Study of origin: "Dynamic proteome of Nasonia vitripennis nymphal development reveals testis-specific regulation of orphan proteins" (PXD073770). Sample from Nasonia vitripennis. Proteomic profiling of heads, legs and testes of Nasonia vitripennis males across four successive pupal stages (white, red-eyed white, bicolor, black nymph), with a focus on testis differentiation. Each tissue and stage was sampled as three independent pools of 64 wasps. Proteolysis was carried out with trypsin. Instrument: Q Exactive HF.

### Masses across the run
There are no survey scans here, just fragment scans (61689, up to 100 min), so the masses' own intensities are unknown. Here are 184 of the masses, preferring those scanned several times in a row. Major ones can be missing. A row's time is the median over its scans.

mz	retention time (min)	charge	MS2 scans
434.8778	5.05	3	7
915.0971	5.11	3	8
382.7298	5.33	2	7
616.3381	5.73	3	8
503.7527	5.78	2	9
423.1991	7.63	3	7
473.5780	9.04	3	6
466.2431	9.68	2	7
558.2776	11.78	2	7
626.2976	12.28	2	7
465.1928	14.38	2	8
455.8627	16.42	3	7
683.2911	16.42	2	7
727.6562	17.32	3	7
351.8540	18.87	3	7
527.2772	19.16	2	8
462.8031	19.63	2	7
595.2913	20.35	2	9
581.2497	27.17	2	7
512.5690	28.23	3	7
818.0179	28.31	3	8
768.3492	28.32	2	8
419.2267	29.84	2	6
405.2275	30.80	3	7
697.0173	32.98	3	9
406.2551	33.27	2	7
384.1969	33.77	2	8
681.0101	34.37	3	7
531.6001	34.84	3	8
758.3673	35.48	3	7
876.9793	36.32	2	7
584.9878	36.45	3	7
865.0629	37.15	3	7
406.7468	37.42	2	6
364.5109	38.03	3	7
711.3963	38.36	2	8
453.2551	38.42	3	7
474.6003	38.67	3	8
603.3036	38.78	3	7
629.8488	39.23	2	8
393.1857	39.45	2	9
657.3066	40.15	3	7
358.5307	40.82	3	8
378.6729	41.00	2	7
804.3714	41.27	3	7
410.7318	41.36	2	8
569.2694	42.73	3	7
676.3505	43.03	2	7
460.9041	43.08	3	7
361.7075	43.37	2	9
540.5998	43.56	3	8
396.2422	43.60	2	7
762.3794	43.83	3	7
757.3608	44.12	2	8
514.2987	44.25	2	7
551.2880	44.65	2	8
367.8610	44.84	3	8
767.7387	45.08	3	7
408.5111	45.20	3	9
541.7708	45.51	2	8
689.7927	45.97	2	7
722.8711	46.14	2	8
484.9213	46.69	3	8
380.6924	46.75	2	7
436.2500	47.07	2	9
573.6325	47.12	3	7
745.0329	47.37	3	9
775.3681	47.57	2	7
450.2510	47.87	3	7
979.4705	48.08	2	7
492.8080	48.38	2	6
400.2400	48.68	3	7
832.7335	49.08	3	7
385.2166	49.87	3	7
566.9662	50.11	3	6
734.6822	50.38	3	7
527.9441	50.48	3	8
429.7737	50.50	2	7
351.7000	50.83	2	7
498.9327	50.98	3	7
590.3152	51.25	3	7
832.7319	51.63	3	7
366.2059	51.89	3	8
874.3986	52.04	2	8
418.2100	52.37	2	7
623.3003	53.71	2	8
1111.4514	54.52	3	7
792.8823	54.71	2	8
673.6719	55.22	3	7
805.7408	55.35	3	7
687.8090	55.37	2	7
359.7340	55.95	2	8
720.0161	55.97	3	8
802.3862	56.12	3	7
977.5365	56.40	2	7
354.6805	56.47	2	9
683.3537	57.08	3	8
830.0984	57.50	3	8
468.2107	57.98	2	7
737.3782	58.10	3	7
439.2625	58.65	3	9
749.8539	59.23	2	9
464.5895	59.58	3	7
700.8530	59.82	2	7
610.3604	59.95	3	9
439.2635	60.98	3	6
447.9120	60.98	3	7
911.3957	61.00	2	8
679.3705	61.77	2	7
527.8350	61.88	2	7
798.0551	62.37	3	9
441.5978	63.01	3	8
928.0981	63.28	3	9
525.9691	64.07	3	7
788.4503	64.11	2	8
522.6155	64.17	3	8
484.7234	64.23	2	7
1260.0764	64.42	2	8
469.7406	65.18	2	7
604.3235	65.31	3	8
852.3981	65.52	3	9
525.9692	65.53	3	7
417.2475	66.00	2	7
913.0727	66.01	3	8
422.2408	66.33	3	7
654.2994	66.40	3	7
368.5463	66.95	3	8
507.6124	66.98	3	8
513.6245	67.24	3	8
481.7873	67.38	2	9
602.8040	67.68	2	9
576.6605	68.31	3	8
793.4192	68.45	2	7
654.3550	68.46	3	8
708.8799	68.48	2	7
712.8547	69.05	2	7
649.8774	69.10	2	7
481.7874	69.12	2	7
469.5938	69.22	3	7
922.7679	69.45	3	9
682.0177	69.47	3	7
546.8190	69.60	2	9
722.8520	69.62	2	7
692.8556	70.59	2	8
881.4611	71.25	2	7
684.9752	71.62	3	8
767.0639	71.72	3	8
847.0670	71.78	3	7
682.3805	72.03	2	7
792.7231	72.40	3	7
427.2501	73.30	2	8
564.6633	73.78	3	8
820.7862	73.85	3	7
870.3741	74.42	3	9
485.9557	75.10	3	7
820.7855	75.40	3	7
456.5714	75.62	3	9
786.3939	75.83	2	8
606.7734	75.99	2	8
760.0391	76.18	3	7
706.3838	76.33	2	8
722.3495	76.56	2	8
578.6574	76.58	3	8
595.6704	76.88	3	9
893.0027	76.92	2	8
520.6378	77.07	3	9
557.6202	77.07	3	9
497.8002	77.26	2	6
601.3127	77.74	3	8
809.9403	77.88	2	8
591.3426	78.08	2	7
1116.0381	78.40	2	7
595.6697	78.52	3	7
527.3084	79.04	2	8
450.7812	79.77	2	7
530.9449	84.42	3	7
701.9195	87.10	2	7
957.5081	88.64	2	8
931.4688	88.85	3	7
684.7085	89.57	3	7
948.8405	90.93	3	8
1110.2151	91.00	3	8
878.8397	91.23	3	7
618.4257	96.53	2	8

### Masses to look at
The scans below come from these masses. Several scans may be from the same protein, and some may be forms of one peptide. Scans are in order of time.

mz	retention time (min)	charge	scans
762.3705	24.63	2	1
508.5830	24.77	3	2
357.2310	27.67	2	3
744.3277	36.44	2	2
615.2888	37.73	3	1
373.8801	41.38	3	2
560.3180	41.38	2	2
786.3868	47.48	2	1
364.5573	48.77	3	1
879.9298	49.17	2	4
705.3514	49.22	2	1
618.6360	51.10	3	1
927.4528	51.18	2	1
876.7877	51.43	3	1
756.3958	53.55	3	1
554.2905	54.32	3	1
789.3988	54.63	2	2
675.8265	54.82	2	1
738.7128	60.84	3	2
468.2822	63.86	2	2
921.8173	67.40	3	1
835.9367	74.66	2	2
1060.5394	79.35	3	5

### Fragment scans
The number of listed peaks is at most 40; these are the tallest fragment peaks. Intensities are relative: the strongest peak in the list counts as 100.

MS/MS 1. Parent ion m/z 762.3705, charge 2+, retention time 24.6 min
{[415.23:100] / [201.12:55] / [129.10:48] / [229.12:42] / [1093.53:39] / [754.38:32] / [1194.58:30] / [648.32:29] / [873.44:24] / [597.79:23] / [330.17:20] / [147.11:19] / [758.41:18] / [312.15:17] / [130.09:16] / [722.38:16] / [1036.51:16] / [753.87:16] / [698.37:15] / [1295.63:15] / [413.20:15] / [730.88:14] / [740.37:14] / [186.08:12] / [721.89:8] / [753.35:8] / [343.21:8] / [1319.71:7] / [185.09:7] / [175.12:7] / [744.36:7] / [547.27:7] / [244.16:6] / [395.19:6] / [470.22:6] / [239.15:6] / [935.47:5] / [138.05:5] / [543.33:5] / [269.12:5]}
Explained peaks:
147.11: y_1
415.23: y_4
543.33: y_5
758.41: y_7
873.44: y_8
1036.51: y_9
1093.53: y_10
547.27: y_10^2+
1194.58: y_11
597.79: y_11^2+
1295.63: y_12
648.32: y_12^2+
229.12: b_2
330.17: b_3
129.10: y_1-H2O
130.09: y_1-NH3
312.15: b_3-H2O
413.20: b_4-H2O
470.22: b_5-H2O
201.12: a_2
269.12: internal-PGN
Sequence: DLTTGYDNTKPGNK
Confidence: confident

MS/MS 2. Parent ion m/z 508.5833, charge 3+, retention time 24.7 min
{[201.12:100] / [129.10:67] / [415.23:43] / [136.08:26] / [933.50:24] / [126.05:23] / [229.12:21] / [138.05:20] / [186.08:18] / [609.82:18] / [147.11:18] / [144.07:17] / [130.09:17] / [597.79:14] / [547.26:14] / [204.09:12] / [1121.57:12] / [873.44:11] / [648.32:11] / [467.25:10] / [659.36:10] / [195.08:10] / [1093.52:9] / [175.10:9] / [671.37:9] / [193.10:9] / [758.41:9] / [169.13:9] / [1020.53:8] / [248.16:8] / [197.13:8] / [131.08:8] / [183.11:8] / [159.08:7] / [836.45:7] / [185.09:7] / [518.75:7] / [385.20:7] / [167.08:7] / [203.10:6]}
The same neutral mass as scan 1, at another charge and at about the same time. Shared peaks include scan 1's y_1, y_4, y_7, y_8, y_10, y_10^2+, y_11^2+ and y_12^2+.
Explained peaks:
147.11: y_1
131.08: y_2^2+
415.23: y_4
758.41: y_7
873.44: y_8
518.75: y_9^2+
1093.52: y_10
547.26: y_10^2+
597.79: y_11^2+
648.32: y_12^2+
229.12: b_2
129.10: y_1-H2O
130.09: y_1-NH3
201.12: a_2
159.08: internal-TG
185.09: internal-TT-H2O
203.10: internal-TT
136.08: immonium Y
Sequence: DLTTGYDNTKPGNK
Confidence: confident

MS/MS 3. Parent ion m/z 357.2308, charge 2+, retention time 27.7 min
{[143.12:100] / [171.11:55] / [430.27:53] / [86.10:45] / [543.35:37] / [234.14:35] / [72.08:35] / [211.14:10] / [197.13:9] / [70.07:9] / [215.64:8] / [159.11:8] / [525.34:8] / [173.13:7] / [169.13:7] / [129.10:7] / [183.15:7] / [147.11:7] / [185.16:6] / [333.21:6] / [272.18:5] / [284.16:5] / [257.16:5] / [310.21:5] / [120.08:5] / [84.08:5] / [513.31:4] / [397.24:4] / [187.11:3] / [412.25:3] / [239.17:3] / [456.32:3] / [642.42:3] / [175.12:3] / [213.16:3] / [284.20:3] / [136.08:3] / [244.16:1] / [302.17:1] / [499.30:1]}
Explained peaks:
147.11: y_1
234.14: y_2
333.21: y_3
430.27: y_4
215.64: y_4^2+
543.35: y_5
272.18: y_5^2+
642.42: y_6
171.11: b_2
284.20: b_3
129.10: y_1-H2O
412.25: y_4-H2O
525.34: y_5-H2O
143.12: a_2
159.11: internal-VS-CO
169.13: internal-PV-CO
183.15: internal-LP-CO
185.16: internal-VL-CO
187.11: internal-VS
197.13: internal-PV
211.14: internal-LP
213.16: internal-VL
284.16: internal-PVS
310.21: internal-VLP
397.24: internal-LPVS
70.07: immonium P
72.08: immonium V
84.08: immonium K-NH3
86.10: immonium L/I
Sequence: AVLPVSK
Confidence: confident

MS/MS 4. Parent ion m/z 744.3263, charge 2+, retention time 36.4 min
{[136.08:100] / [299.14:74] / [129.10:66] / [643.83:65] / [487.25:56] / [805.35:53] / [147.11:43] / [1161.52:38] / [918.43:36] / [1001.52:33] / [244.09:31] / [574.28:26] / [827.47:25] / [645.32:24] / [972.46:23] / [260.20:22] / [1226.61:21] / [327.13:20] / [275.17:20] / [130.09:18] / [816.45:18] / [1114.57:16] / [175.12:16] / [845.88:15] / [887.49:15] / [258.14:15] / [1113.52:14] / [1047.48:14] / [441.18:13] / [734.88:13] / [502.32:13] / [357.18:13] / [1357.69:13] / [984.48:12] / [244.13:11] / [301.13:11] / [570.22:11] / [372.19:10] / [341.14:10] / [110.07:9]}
Explained peaks:
147.11: y_1
275.17: y_2
487.25: y_4
574.28: y_5
645.32: y_6
805.35: y_7
918.43: y_8
1047.48: y_9
1161.52: y_10
327.13: b_2
441.18: b_3
570.22: b_4
129.10: y_1-H2O
130.09: y_1-NH3
258.14: y_2-NH3
372.19: y_3-H2O
299.14: a_2
244.09: internal-NE
341.14: internal-PDQ
357.18: internal-NEL
136.08: immonium Y
Sequence: YYNELC[Carbamidomethyl]ASPDQK
Confidence: confident
Another precursor seems to contribute: KDQINAAQDELIK, 2+, precursor 743.40. Ions: b_2 244.13, y_2 260.20, y_4 502.32, y_7 816.45, b_9 984.48, y_9 1001.52, b_10 1113.52, y_12 1357.69

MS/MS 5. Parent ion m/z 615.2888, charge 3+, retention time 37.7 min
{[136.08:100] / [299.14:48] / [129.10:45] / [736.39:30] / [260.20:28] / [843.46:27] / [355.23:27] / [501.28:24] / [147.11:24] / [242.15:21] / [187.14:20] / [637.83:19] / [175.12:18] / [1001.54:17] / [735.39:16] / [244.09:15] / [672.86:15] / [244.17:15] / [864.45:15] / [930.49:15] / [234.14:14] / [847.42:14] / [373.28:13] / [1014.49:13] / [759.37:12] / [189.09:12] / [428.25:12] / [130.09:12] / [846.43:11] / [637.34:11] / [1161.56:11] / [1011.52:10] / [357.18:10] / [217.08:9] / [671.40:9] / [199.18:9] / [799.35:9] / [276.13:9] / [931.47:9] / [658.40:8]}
Relative to scan 4, the neutral mass is about 356.21 Da heavier. The peaks in common include that scan's y_1. Shifted by that mass: that scan's y_4 to 843.46 (y_7 here), y_5 to 930.49 (y_8 here), y_7 to 1161.56 (y_10 here).
Explained peaks:
147.11: y_1
260.20: y_2
843.46: y_7
930.49: y_8
1161.56: y_10
759.37: y_13^2+
129.10: y_1-H2O
130.09: y_1-NH3
299.14: a_2
244.09: internal-NE
357.18: internal-NEL
136.08: immonium Y
Sequence: YYNELC[Carbamidomethyl]ASPDQKDLK
Confidence: confident

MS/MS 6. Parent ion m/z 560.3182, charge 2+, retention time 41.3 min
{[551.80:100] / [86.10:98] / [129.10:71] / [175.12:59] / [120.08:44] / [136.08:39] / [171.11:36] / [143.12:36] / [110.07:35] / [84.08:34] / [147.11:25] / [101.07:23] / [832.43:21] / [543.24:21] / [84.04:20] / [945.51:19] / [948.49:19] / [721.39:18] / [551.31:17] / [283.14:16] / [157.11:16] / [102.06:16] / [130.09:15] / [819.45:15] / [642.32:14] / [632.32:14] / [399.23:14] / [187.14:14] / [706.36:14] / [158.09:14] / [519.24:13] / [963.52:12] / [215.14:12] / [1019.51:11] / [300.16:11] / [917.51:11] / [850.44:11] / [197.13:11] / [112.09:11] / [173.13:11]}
Explained peaks:
175.12: y_1
721.39: y_7
850.44: y_8
963.52: y_9
399.23: b_3
832.43: b_8
945.51: b_9
157.11: y_1-H2O
158.09: y_1-NH3
917.51: a_9
551.31: p-H2O^2+
551.80: p-NH3^2+
143.12: internal-GL-CO
171.11: internal-GL
84.04: immonium E-H2O
86.10: immonium L/I
102.06: immonium E
112.09: immonium R-NH3
120.08: immonium F
Sequence: RLEFGTAGLR
Confidence: confident

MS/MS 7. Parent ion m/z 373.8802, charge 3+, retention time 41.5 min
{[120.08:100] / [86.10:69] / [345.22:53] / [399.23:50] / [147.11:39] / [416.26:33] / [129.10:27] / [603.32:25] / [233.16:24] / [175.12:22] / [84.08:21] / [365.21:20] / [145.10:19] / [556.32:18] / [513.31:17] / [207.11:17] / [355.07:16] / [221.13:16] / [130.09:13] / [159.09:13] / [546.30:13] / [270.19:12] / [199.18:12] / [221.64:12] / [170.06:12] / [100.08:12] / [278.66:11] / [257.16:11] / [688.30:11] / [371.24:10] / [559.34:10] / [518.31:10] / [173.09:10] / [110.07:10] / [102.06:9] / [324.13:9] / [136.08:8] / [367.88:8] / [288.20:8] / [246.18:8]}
Explained peaks:
175.12: y_1
288.20: y_2
345.22: y_3
416.26: y_4
270.19: b_2
399.23: b_3
546.30: b_4
603.32: b_5
556.32: y_6-H2O
278.66: y_6-H2O^2+
371.24: a_3
518.31: a_4
367.88: p-H2O^3+
145.10: internal-TA-CO
173.09: internal-TA
86.10: immonium L/I
102.06: immonium E
120.08: immonium F
Sequence: RLEFGTAGLR
Confidence: confident

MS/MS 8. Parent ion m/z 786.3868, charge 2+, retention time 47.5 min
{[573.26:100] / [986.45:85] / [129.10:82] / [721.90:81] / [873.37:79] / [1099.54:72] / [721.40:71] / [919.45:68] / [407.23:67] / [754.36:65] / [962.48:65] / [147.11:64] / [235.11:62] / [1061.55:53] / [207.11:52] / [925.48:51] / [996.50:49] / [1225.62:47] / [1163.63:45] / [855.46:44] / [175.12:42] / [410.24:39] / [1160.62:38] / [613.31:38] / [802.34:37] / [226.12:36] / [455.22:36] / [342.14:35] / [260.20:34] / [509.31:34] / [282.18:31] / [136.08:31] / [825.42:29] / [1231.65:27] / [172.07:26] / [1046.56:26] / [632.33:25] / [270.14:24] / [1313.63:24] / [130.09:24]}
Explained peaks:
175.12: y_1
573.26: y_5
802.34: y_7
873.37: y_8
986.45: y_9
1099.54: y_10
172.07: b_2
342.14: b_4-H2O
455.22: b_5-H2O
Sequence: NGSTIILANDPDADR
Confidence: confident
Another precursor seems to contribute: GAPLAVVHFRDPYK, 2+, precursor 785.43. Ions: y_1 147.11, b_3 226.12, y_3 407.23, b_6 509.31, y_6 825.42, y_7 962.48, y_8 1061.55, y_9 1160.62, b_11 1163.63, y_10 1231.65

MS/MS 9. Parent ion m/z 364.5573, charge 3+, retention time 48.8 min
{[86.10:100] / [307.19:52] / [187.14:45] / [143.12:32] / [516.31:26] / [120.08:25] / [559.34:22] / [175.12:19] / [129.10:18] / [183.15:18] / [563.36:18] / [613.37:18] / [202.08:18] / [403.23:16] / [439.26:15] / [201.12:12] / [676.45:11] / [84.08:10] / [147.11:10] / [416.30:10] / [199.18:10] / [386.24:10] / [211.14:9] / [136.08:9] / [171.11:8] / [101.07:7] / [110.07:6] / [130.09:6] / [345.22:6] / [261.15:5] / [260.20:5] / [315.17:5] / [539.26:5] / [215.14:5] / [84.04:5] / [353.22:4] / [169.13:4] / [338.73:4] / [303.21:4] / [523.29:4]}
Explained peaks:
175.12: y_1
303.21: y_2
416.30: y_3
563.36: y_4
676.45: y_5
338.73: y_5^2+
439.26: y_7^2+
215.14: b_2
187.14: a_2
201.12: internal-LS
202.08: internal-SN
315.17: internal-LSN
84.08: immonium K-NH3
86.10: immonium L/I
120.08: immonium F
Sequence: TLSNLFLKR
Confidence: confident

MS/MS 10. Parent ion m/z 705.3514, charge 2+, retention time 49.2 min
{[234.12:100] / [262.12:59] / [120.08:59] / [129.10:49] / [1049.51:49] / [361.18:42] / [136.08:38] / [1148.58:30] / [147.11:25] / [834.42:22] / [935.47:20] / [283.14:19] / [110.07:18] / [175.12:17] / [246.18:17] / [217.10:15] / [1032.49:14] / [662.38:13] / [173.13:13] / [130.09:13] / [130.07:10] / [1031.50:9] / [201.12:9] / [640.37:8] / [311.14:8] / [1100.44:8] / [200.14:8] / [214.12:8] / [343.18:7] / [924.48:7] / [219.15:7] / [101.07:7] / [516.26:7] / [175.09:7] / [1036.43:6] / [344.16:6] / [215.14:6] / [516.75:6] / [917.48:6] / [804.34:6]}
Explained peaks:
147.11: y_1
246.18: y_2
662.38: y_6
834.42: y_8
935.47: y_9
1049.51: y_10
1148.58: y_11
262.12: b_2
361.18: b_3
129.10: y_1-H2O
130.09: y_1-NH3
1032.49: y_10-NH3
516.26: y_10-H2O^2+
516.75: y_10-NH3^2+
343.18: b_3-H2O
344.16: b_3-NH3
234.12: a_2
214.12: internal-VN
215.14: internal-TL
120.08: immonium F
Sequence: NFVNTGDSTLDVK
Confidence: confident

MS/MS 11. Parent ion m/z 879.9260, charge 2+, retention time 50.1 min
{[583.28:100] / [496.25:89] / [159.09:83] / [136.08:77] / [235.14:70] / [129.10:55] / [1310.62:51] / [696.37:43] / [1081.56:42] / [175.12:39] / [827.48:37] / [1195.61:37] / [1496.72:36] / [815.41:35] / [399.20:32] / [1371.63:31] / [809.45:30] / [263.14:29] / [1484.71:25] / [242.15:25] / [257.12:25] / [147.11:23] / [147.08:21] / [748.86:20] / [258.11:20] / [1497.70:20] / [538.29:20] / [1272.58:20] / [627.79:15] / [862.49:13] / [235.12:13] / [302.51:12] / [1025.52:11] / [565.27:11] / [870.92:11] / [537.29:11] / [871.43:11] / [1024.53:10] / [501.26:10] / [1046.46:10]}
Explained peaks:
147.11: y_1
399.20: y_3
496.25: y_4
583.28: y_5
696.37: y_6
809.45: y_7
1024.53: y_9
1081.56: y_10
1195.61: y_11
1310.62: y_12
1496.72: y_13
748.86: y_13^2+
263.14: b_2
1497.70: b_13
129.10: y_1-H2O
565.27: y_5-H2O
1046.46: b_9-NH3
235.14: a_2
870.92: p-H2O^2+
235.12: internal-PH
242.15: internal-QI
136.08: immonium Y
159.09: immonium W
Sequence: VYWDNGSQIISPHDK
Confidence: confident

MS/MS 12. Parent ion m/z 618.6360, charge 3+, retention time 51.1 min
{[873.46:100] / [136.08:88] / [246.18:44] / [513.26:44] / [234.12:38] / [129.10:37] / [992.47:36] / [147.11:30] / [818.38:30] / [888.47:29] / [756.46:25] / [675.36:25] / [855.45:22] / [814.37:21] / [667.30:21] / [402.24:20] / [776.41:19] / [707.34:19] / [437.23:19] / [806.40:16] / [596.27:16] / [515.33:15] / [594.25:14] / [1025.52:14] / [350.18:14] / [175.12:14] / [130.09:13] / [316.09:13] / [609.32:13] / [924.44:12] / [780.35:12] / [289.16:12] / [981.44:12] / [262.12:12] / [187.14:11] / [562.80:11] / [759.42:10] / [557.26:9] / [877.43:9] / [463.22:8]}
Explained peaks:
175.12: y_1
289.16: y_3
402.24: y_4
515.33: y_5
675.36: y_6
776.41: y_7
873.46: y_8
437.23: y_8^2+
262.12: b_2
818.38: b_8
981.44: b_9
855.45: y_8-H2O
234.12: a_2
136.08: immonium Y
Sequence: NFGGKENAYPTC[Carbamidomethyl]ILGGR
Confidence: confident
Another precursor seems to contribute: KHEAIETDIFAYEER, 3+, precursor 617.63. Ions: y_4 596.27, y_5 667.30, y_6 814.37, b_8 924.44

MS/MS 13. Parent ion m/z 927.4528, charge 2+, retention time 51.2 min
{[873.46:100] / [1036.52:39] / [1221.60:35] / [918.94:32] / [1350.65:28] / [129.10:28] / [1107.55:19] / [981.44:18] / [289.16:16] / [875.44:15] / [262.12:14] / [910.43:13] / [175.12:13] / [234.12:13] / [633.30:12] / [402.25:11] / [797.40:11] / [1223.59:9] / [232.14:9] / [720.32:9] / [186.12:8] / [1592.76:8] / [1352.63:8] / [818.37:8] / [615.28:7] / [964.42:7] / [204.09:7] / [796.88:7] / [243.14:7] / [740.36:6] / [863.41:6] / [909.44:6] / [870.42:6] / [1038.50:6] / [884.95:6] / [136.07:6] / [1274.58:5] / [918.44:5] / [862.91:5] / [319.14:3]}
Same neutral mass as scan 12, in a different charge state and at about the same time. Recurring here: that scan's b_2, b_8, b_9, y_1, y_3, y_4 and y_8.
Explained peaks:
175.12: y_1
232.14: y_2
289.16: y_3
402.25: y_4
873.46: y_8
1036.52: y_9
1107.55: y_10
1221.60: y_11
1350.65: y_12
1592.76: y_15
796.88: y_15^2+
870.42: y_16^2+
262.12: b_2
319.14: b_3
633.30: b_6
818.37: b_8
981.44: b_9
615.28: b_6-H2O
964.42: b_9-NH3
234.12: a_2
918.44: p-H2O^2+
918.94: p-NH3^2+
186.12: internal-GK
243.14: internal-GGK
136.07: immonium Y
Sequence: NFGGKENAYPTC[Carbamidomethyl]ILGGR
Confidence: confident

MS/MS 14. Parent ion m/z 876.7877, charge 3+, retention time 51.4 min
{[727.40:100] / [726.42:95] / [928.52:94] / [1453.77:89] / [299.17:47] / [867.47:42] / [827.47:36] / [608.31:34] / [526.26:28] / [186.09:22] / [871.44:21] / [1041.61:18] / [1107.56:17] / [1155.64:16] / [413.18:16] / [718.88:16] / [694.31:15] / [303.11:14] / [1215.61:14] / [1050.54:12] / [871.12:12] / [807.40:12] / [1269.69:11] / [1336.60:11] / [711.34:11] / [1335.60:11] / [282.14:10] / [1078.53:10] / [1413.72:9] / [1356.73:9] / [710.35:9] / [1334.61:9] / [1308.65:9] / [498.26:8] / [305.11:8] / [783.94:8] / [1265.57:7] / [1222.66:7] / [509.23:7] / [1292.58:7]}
Explained peaks:
1215.61: y_11
608.31: y_11^2+
871.44: y_16^2+
1050.54: y_20^2+
1107.56: y_21^2+
1413.72: b_14
871.12: p-NH3^3+
Sequence: TANKNGSTIILANDPDADRLAC[Carbamidomethyl]AVK
Confidence: tentative
Another precursor seems to contribute: QGIPSNNITTPGGVVAAR, 2+, precursor 876.47. Ions: b_2 186.09, b_3 299.17, b_7 711.34, y_8 726.42, y_9 827.47, y_10 928.52, y_11 1041.61, y_12 1155.64, y_13 1269.69, y_15 1453.77

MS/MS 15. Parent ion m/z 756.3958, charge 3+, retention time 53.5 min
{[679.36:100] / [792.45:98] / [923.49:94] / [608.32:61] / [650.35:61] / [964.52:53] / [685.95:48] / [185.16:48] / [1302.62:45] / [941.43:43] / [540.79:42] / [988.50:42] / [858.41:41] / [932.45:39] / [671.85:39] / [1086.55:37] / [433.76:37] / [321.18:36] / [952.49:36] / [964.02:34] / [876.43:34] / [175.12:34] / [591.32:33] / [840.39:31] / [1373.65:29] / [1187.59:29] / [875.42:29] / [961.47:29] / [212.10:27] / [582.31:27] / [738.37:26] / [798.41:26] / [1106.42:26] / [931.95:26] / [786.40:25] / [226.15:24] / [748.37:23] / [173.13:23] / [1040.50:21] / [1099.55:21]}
Explained peaks:
321.18: y_3
608.32: y_6
679.36: y_7
792.45: y_8
923.49: y_9
1086.55: y_10
1187.59: y_11
1302.62: y_12
1373.65: y_13
540.79: b_10^2+
591.32: b_11^2+
738.37: b_13^2+
650.35: b_6-NH3
582.31: b_11-H2O^2+
786.40: b_14-NH3^2+
226.15: internal-KP
Sequence: VRKPDANIADTYMLASTVSSK
Confidence: fairly confident

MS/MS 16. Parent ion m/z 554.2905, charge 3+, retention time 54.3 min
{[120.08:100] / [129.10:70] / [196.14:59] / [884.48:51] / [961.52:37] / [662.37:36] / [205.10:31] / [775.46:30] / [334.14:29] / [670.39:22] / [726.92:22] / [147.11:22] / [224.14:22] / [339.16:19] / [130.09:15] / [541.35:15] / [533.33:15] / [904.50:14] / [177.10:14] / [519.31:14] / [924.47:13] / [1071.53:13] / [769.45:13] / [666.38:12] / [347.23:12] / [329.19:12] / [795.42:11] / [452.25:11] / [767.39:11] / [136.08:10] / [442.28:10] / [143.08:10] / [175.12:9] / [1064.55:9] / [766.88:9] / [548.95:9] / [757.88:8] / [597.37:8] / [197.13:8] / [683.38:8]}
Explained peaks:
147.11: y_1
452.25: y_4
666.38: y_6
795.42: y_7
924.47: y_8
1071.53: y_9
766.88: y_13^2+
757.88: b_13^2+
129.10: y_1-H2O
130.09: y_1-NH3
120.08: immonium F
Sequence: KEGFKFEETLTGFK
Confidence: confident
Another precursor seems to contribute: FGEIESVSIK, 2+, precursor 554.80. Ions: b_2 205.10, b_3 334.14, y_3 347.23, y_5 533.33, y_6 662.37, y_7 775.46, y_8 904.50, y_9 961.52

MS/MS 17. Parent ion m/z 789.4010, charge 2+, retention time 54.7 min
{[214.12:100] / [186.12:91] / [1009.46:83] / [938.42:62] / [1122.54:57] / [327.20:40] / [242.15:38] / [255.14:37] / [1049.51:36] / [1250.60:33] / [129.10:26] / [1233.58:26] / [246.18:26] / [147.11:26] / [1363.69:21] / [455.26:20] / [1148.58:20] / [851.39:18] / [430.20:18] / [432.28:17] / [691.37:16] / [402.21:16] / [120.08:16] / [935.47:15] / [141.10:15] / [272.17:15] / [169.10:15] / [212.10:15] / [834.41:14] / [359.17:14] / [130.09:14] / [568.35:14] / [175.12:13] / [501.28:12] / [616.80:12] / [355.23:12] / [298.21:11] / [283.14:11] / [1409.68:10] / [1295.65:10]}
Against scan 10, this peptide measures about 168.10 Da heavier. The peaks in common include scan 10's y_1, y_2, y_8, y_9, y_10 and y_11.
Explained peaks:
147.11: y_1
246.18: y_2
834.41: y_8
935.47: y_9
1049.51: y_10
1148.58: y_11
1295.65: y_12
1409.68: y_13
169.10: b_2
283.14: b_3
430.20: b_4
129.10: y_1-H2O
130.09: y_1-NH3
141.10: a_2
255.14: a_3
402.21: a_4
359.17: internal-PNF
120.08: immonium F
Sequence: APNFVNTGDSTLDVK
Confidence: fairly confident
Another precursor seems to contribute: NVIQLASC[Carbamidomethyl]GSDSVVK, 2+, precursor 788.90. Ions: b_2 214.12, b_3 327.20, y_4 432.28, b_4 455.26, b_5 568.35, y_8 851.39, y_9 938.42, y_10 1009.46, y_11 1122.54, y_12 1250.60, y_13 1363.69

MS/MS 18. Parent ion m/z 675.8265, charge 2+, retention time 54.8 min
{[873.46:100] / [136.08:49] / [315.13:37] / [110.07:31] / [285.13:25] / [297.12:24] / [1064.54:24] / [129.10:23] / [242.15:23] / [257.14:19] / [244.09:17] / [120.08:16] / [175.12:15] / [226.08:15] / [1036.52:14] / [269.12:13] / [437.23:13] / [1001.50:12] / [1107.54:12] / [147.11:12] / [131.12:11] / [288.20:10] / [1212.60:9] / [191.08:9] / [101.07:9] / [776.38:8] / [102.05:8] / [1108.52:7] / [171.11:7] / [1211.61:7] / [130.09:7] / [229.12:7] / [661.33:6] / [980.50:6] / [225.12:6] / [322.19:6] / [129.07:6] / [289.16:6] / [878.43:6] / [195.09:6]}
Compared with scan 12, the neutral mass is about 503.25 Da lighter. Shared peaks include that scan's y_1, y_3, y_8 and y_8^2+. Moved by the same mass: scan 12's b_8 to 315.13 (b_3 here).
Explained peaks:
175.12: y_1
289.16: y_3
873.46: y_8
437.23: y_8^2+
1036.52: y_9
244.09: b_2
315.13: b_3
226.08: b_2-H2O
297.12: b_3-H2O
102.05: a_1
171.11: internal-LG
136.08: immonium Y
Sequence: ENAYPTC[Carbamidomethyl]ILGGR
Confidence: fairly confident

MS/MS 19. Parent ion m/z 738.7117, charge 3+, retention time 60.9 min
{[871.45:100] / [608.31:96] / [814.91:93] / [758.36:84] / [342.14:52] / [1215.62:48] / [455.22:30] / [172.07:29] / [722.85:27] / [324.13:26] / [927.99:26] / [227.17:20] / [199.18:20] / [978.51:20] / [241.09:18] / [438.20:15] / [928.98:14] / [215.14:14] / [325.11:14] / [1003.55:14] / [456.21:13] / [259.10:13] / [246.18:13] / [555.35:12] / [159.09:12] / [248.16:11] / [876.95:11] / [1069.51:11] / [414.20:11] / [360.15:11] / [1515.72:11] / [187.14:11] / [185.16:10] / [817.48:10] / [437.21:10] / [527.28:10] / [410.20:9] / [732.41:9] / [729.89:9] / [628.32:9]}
Against scan 8, the neutral mass is about 642.35 Da heavier. Shared peaks include that scan's b_2. Shifted by that mass: scan 8's y_1 to 817.48 (y_7 here), y_5 to 1215.62 (y_11 here), y_8 to 1515.72 (y_14 here).
Explained peaks:
246.18: y_2
817.48: y_7
1215.62: y_11
608.31: y_11^2+
722.85: y_13^2+
1515.72: y_14
758.36: y_14^2+
814.91: y_15^2+
871.45: y_16^2+
927.99: y_17^2+
978.51: y_18^2+
172.07: b_2
259.10: b_3
360.15: b_4
241.09: b_3-H2O
342.14: b_4-H2O
455.22: b_5-H2O
456.21: b_5-NH3
187.14: internal-TI-CO
199.18: internal-II-CO
215.14: internal-TI
227.17: internal-II
414.20: internal-LAND
Sequence: NGSTIILANDPDADRLAC[Carbamidomethyl]AVK
Confidence: confident

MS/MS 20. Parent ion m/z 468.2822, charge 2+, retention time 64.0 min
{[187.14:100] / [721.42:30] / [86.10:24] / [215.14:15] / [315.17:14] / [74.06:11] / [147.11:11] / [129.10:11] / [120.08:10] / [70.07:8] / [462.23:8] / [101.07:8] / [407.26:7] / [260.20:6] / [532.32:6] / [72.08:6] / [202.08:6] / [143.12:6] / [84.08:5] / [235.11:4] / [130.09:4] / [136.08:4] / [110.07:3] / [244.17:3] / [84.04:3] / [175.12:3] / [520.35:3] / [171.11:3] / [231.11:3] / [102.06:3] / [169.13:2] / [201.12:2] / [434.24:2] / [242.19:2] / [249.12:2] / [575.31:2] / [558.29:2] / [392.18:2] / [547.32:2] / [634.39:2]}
Against scan 9, this peptide measures about 156.10 Da lighter. The peaks in common include scan 9's b_2. Shifted by that mass: that scan's y_2 to 147.11 (y_1 here), y_3 to 260.20 (y_2 here), y_4 to 407.26 (y_3 here), y_5 to 520.35 (y_4 here).
Explained peaks:
147.11: y_1
260.20: y_2
407.26: y_3
520.35: y_4
634.39: y_5
721.42: y_6
215.14: b_2
129.10: y_1-H2O
130.09: y_1-NH3
242.19: y_2-H2O
74.06: a_1
187.14: a_2
201.12: internal-LS
202.08: internal-SN
315.17: internal-LSN
462.23: internal-SNLF
84.08: immonium K-NH3
86.10: immonium L/I
120.08: immonium F
Sequence: TLSNLFLK
Confidence: confident

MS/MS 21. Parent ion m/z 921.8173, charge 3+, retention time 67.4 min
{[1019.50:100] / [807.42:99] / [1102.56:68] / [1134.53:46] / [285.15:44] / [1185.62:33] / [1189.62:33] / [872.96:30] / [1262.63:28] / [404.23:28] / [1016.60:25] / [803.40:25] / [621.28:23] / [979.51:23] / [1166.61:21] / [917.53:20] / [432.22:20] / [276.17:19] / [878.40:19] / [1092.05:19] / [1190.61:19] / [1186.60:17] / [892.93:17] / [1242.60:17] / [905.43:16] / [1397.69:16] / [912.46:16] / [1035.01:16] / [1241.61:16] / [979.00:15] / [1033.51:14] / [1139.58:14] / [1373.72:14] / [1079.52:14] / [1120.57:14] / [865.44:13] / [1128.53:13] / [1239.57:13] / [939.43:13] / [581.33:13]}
Explained peaks:
581.33: y_5
807.42: y_7
1019.50: y_9
1134.53: y_10
1262.63: y_11
1102.56: y_19^2+
1166.61: y_20^2+
285.15: b_3
432.22: b_4
917.53: b_8
1016.60: b_9
1373.72: b_12
872.96: b_15^2+
979.00: b_17^2+
1092.05: b_19^2+
905.43: y_8-NH3
404.23: a_4
276.17: internal-FK
979.51: b_17^2+ isotope
Sequence: VANFKPFIVVEEQKDPDPEFSTVK
Confidence: fairly confident

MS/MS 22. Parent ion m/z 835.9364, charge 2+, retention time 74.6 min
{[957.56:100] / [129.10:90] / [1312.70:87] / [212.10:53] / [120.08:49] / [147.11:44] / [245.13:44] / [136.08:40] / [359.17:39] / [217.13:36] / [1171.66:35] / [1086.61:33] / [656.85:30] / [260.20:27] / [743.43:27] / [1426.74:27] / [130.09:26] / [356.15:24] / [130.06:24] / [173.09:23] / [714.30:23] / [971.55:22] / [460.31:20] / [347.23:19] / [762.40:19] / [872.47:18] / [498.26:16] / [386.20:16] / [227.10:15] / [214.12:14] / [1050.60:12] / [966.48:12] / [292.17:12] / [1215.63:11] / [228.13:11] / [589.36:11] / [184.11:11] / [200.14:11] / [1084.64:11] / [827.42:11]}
Explained peaks:
147.11: y_1
260.20: y_2
347.23: y_3
460.31: y_4
589.36: y_5
957.56: y_9
1086.61: y_10
1215.63: y_11
1312.70: y_12
656.85: y_12^2+
1426.74: y_13
762.40: y_14^2+
245.13: b_2
359.17: b_3
714.30: b_6
129.10: y_1-H2O
130.09: y_1-NH3
217.13: a_2
827.42: p-NH3^2+
184.11: internal-PN-CO
212.10: internal-PN
227.10: internal-PE
356.15: internal-PEE
498.26: internal-PSALE
120.08: immonium F
Sequence: FPNPEEPSALELSIK
Confidence: confident

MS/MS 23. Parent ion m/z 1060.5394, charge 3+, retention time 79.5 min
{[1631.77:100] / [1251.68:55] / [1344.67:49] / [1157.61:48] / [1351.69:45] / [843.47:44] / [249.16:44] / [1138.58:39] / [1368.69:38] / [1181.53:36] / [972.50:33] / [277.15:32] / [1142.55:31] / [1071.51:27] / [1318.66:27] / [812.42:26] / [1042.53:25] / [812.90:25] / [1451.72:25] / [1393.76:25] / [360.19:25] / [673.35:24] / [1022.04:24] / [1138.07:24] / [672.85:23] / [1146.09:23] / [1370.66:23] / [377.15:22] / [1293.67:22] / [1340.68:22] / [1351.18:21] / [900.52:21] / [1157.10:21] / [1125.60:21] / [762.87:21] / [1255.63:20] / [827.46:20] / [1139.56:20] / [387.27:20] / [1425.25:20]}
Explained peaks: no assignments
Sequence: not identified

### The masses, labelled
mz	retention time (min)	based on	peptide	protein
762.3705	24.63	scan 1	DLTTGYDNTKPGNK	Phosphoglucomutase-2 (A0A7M7LLI5)
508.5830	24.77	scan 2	DLTTGYDNTKPGNK	Phosphoglucomutase-2 (A0A7M7LLI5)
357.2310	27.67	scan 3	AVLPVSK	Phosphoglucomutase-2 (A0A7M7LLI5)
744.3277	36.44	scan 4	YYNELC[Carbamidomethyl]ASPDQK	Phosphoglucomutase-2 (A0A7M7LLI5)
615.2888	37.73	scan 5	YYNELC[Carbamidomethyl]ASPDQKDLK	Phosphoglucomutase-2 (A0A7M7LLI5)
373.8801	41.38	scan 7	RLEFGTAGLR	Phosphoglucomutase-2 (A0A7M7LLI5)
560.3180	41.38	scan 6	RLEFGTAGLR	Phosphoglucomutase-2 (A0A7M7LLI5)
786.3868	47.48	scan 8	NGSTIILANDPDADR	Phosphoglucomutase-2 (A0A7M7LLI5)
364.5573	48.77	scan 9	TLSNLFLKR	Phosphoglucomutase-2 (A0A7M7LLI5)
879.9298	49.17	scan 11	VYWDNGSQIISPHDK	Phosphoglucomutase-2 (A0A7M7LLI5)
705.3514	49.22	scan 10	NFVNTGDSTLDVK	Phosphoglucomutase-2 (A0A7M7LLI5)
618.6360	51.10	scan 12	NFGGKENAYPTC[Carbamidomethyl]ILGGR	Phosphoglucomutase-2 (A0A7M7LLI5)
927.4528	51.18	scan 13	NFGGKENAYPTC[Carbamidomethyl]ILGGR	Phosphoglucomutase-2 (A0A7M7LLI5)
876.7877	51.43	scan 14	TANKNGSTIILANDPDADRLAC[Carbamidomethyl]AVK (uncertain)	Phosphoglucomutase-2 (A0A7M7LLI5), if the peptide is right
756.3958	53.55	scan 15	VRKPDANIADTYMLASTVSSK	Phosphoglucomutase-2 (A0A7M7LLI5)
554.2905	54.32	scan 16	KEGFKFEETLTGFK	Phosphoglucomutase-2 (A0A7M7LLI5)
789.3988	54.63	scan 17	APNFVNTGDSTLDVK	Phosphoglucomutase-2 (A0A7M7LLI5)
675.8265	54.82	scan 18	ENAYPTC[Carbamidomethyl]ILGGR	Phosphoglucomutase-2 (A0A7M7LLI5)
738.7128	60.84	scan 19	NGSTIILANDPDADRLAC[Carbamidomethyl]AVK	Phosphoglucomutase-2 (A0A7M7LLI5)
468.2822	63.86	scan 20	TLSNLFLK	Phosphoglucomutase-2 (A0A7M7LLI5)
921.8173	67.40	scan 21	VANFKPFIVVEEQKDPDPEFSTVK	Phosphoglucomutase-2 (A0A7M7LLI5)
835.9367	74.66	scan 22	FPNPEEPSALELSIK	Phosphoglucomutase-2 (A0A7M7LLI5)
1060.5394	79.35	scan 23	no label	-

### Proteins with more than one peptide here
- Scans 1, 2, 3, 4, 5, 6, 7, 8, 9, 10, 11, 12, 13, 15, 16, 17, 18, 19, 20, 21 and 22: 18 peptides of Phosphoglucomutase-2 (100117450, A0A7M7LLI5). These scans cover residues 2-16, 44-61, 168-182, 261-299, 304-324, 352-372, 380-393, 489-505, 513-533 and 561-575 of its 605 residues. Scan 14 may belong here too.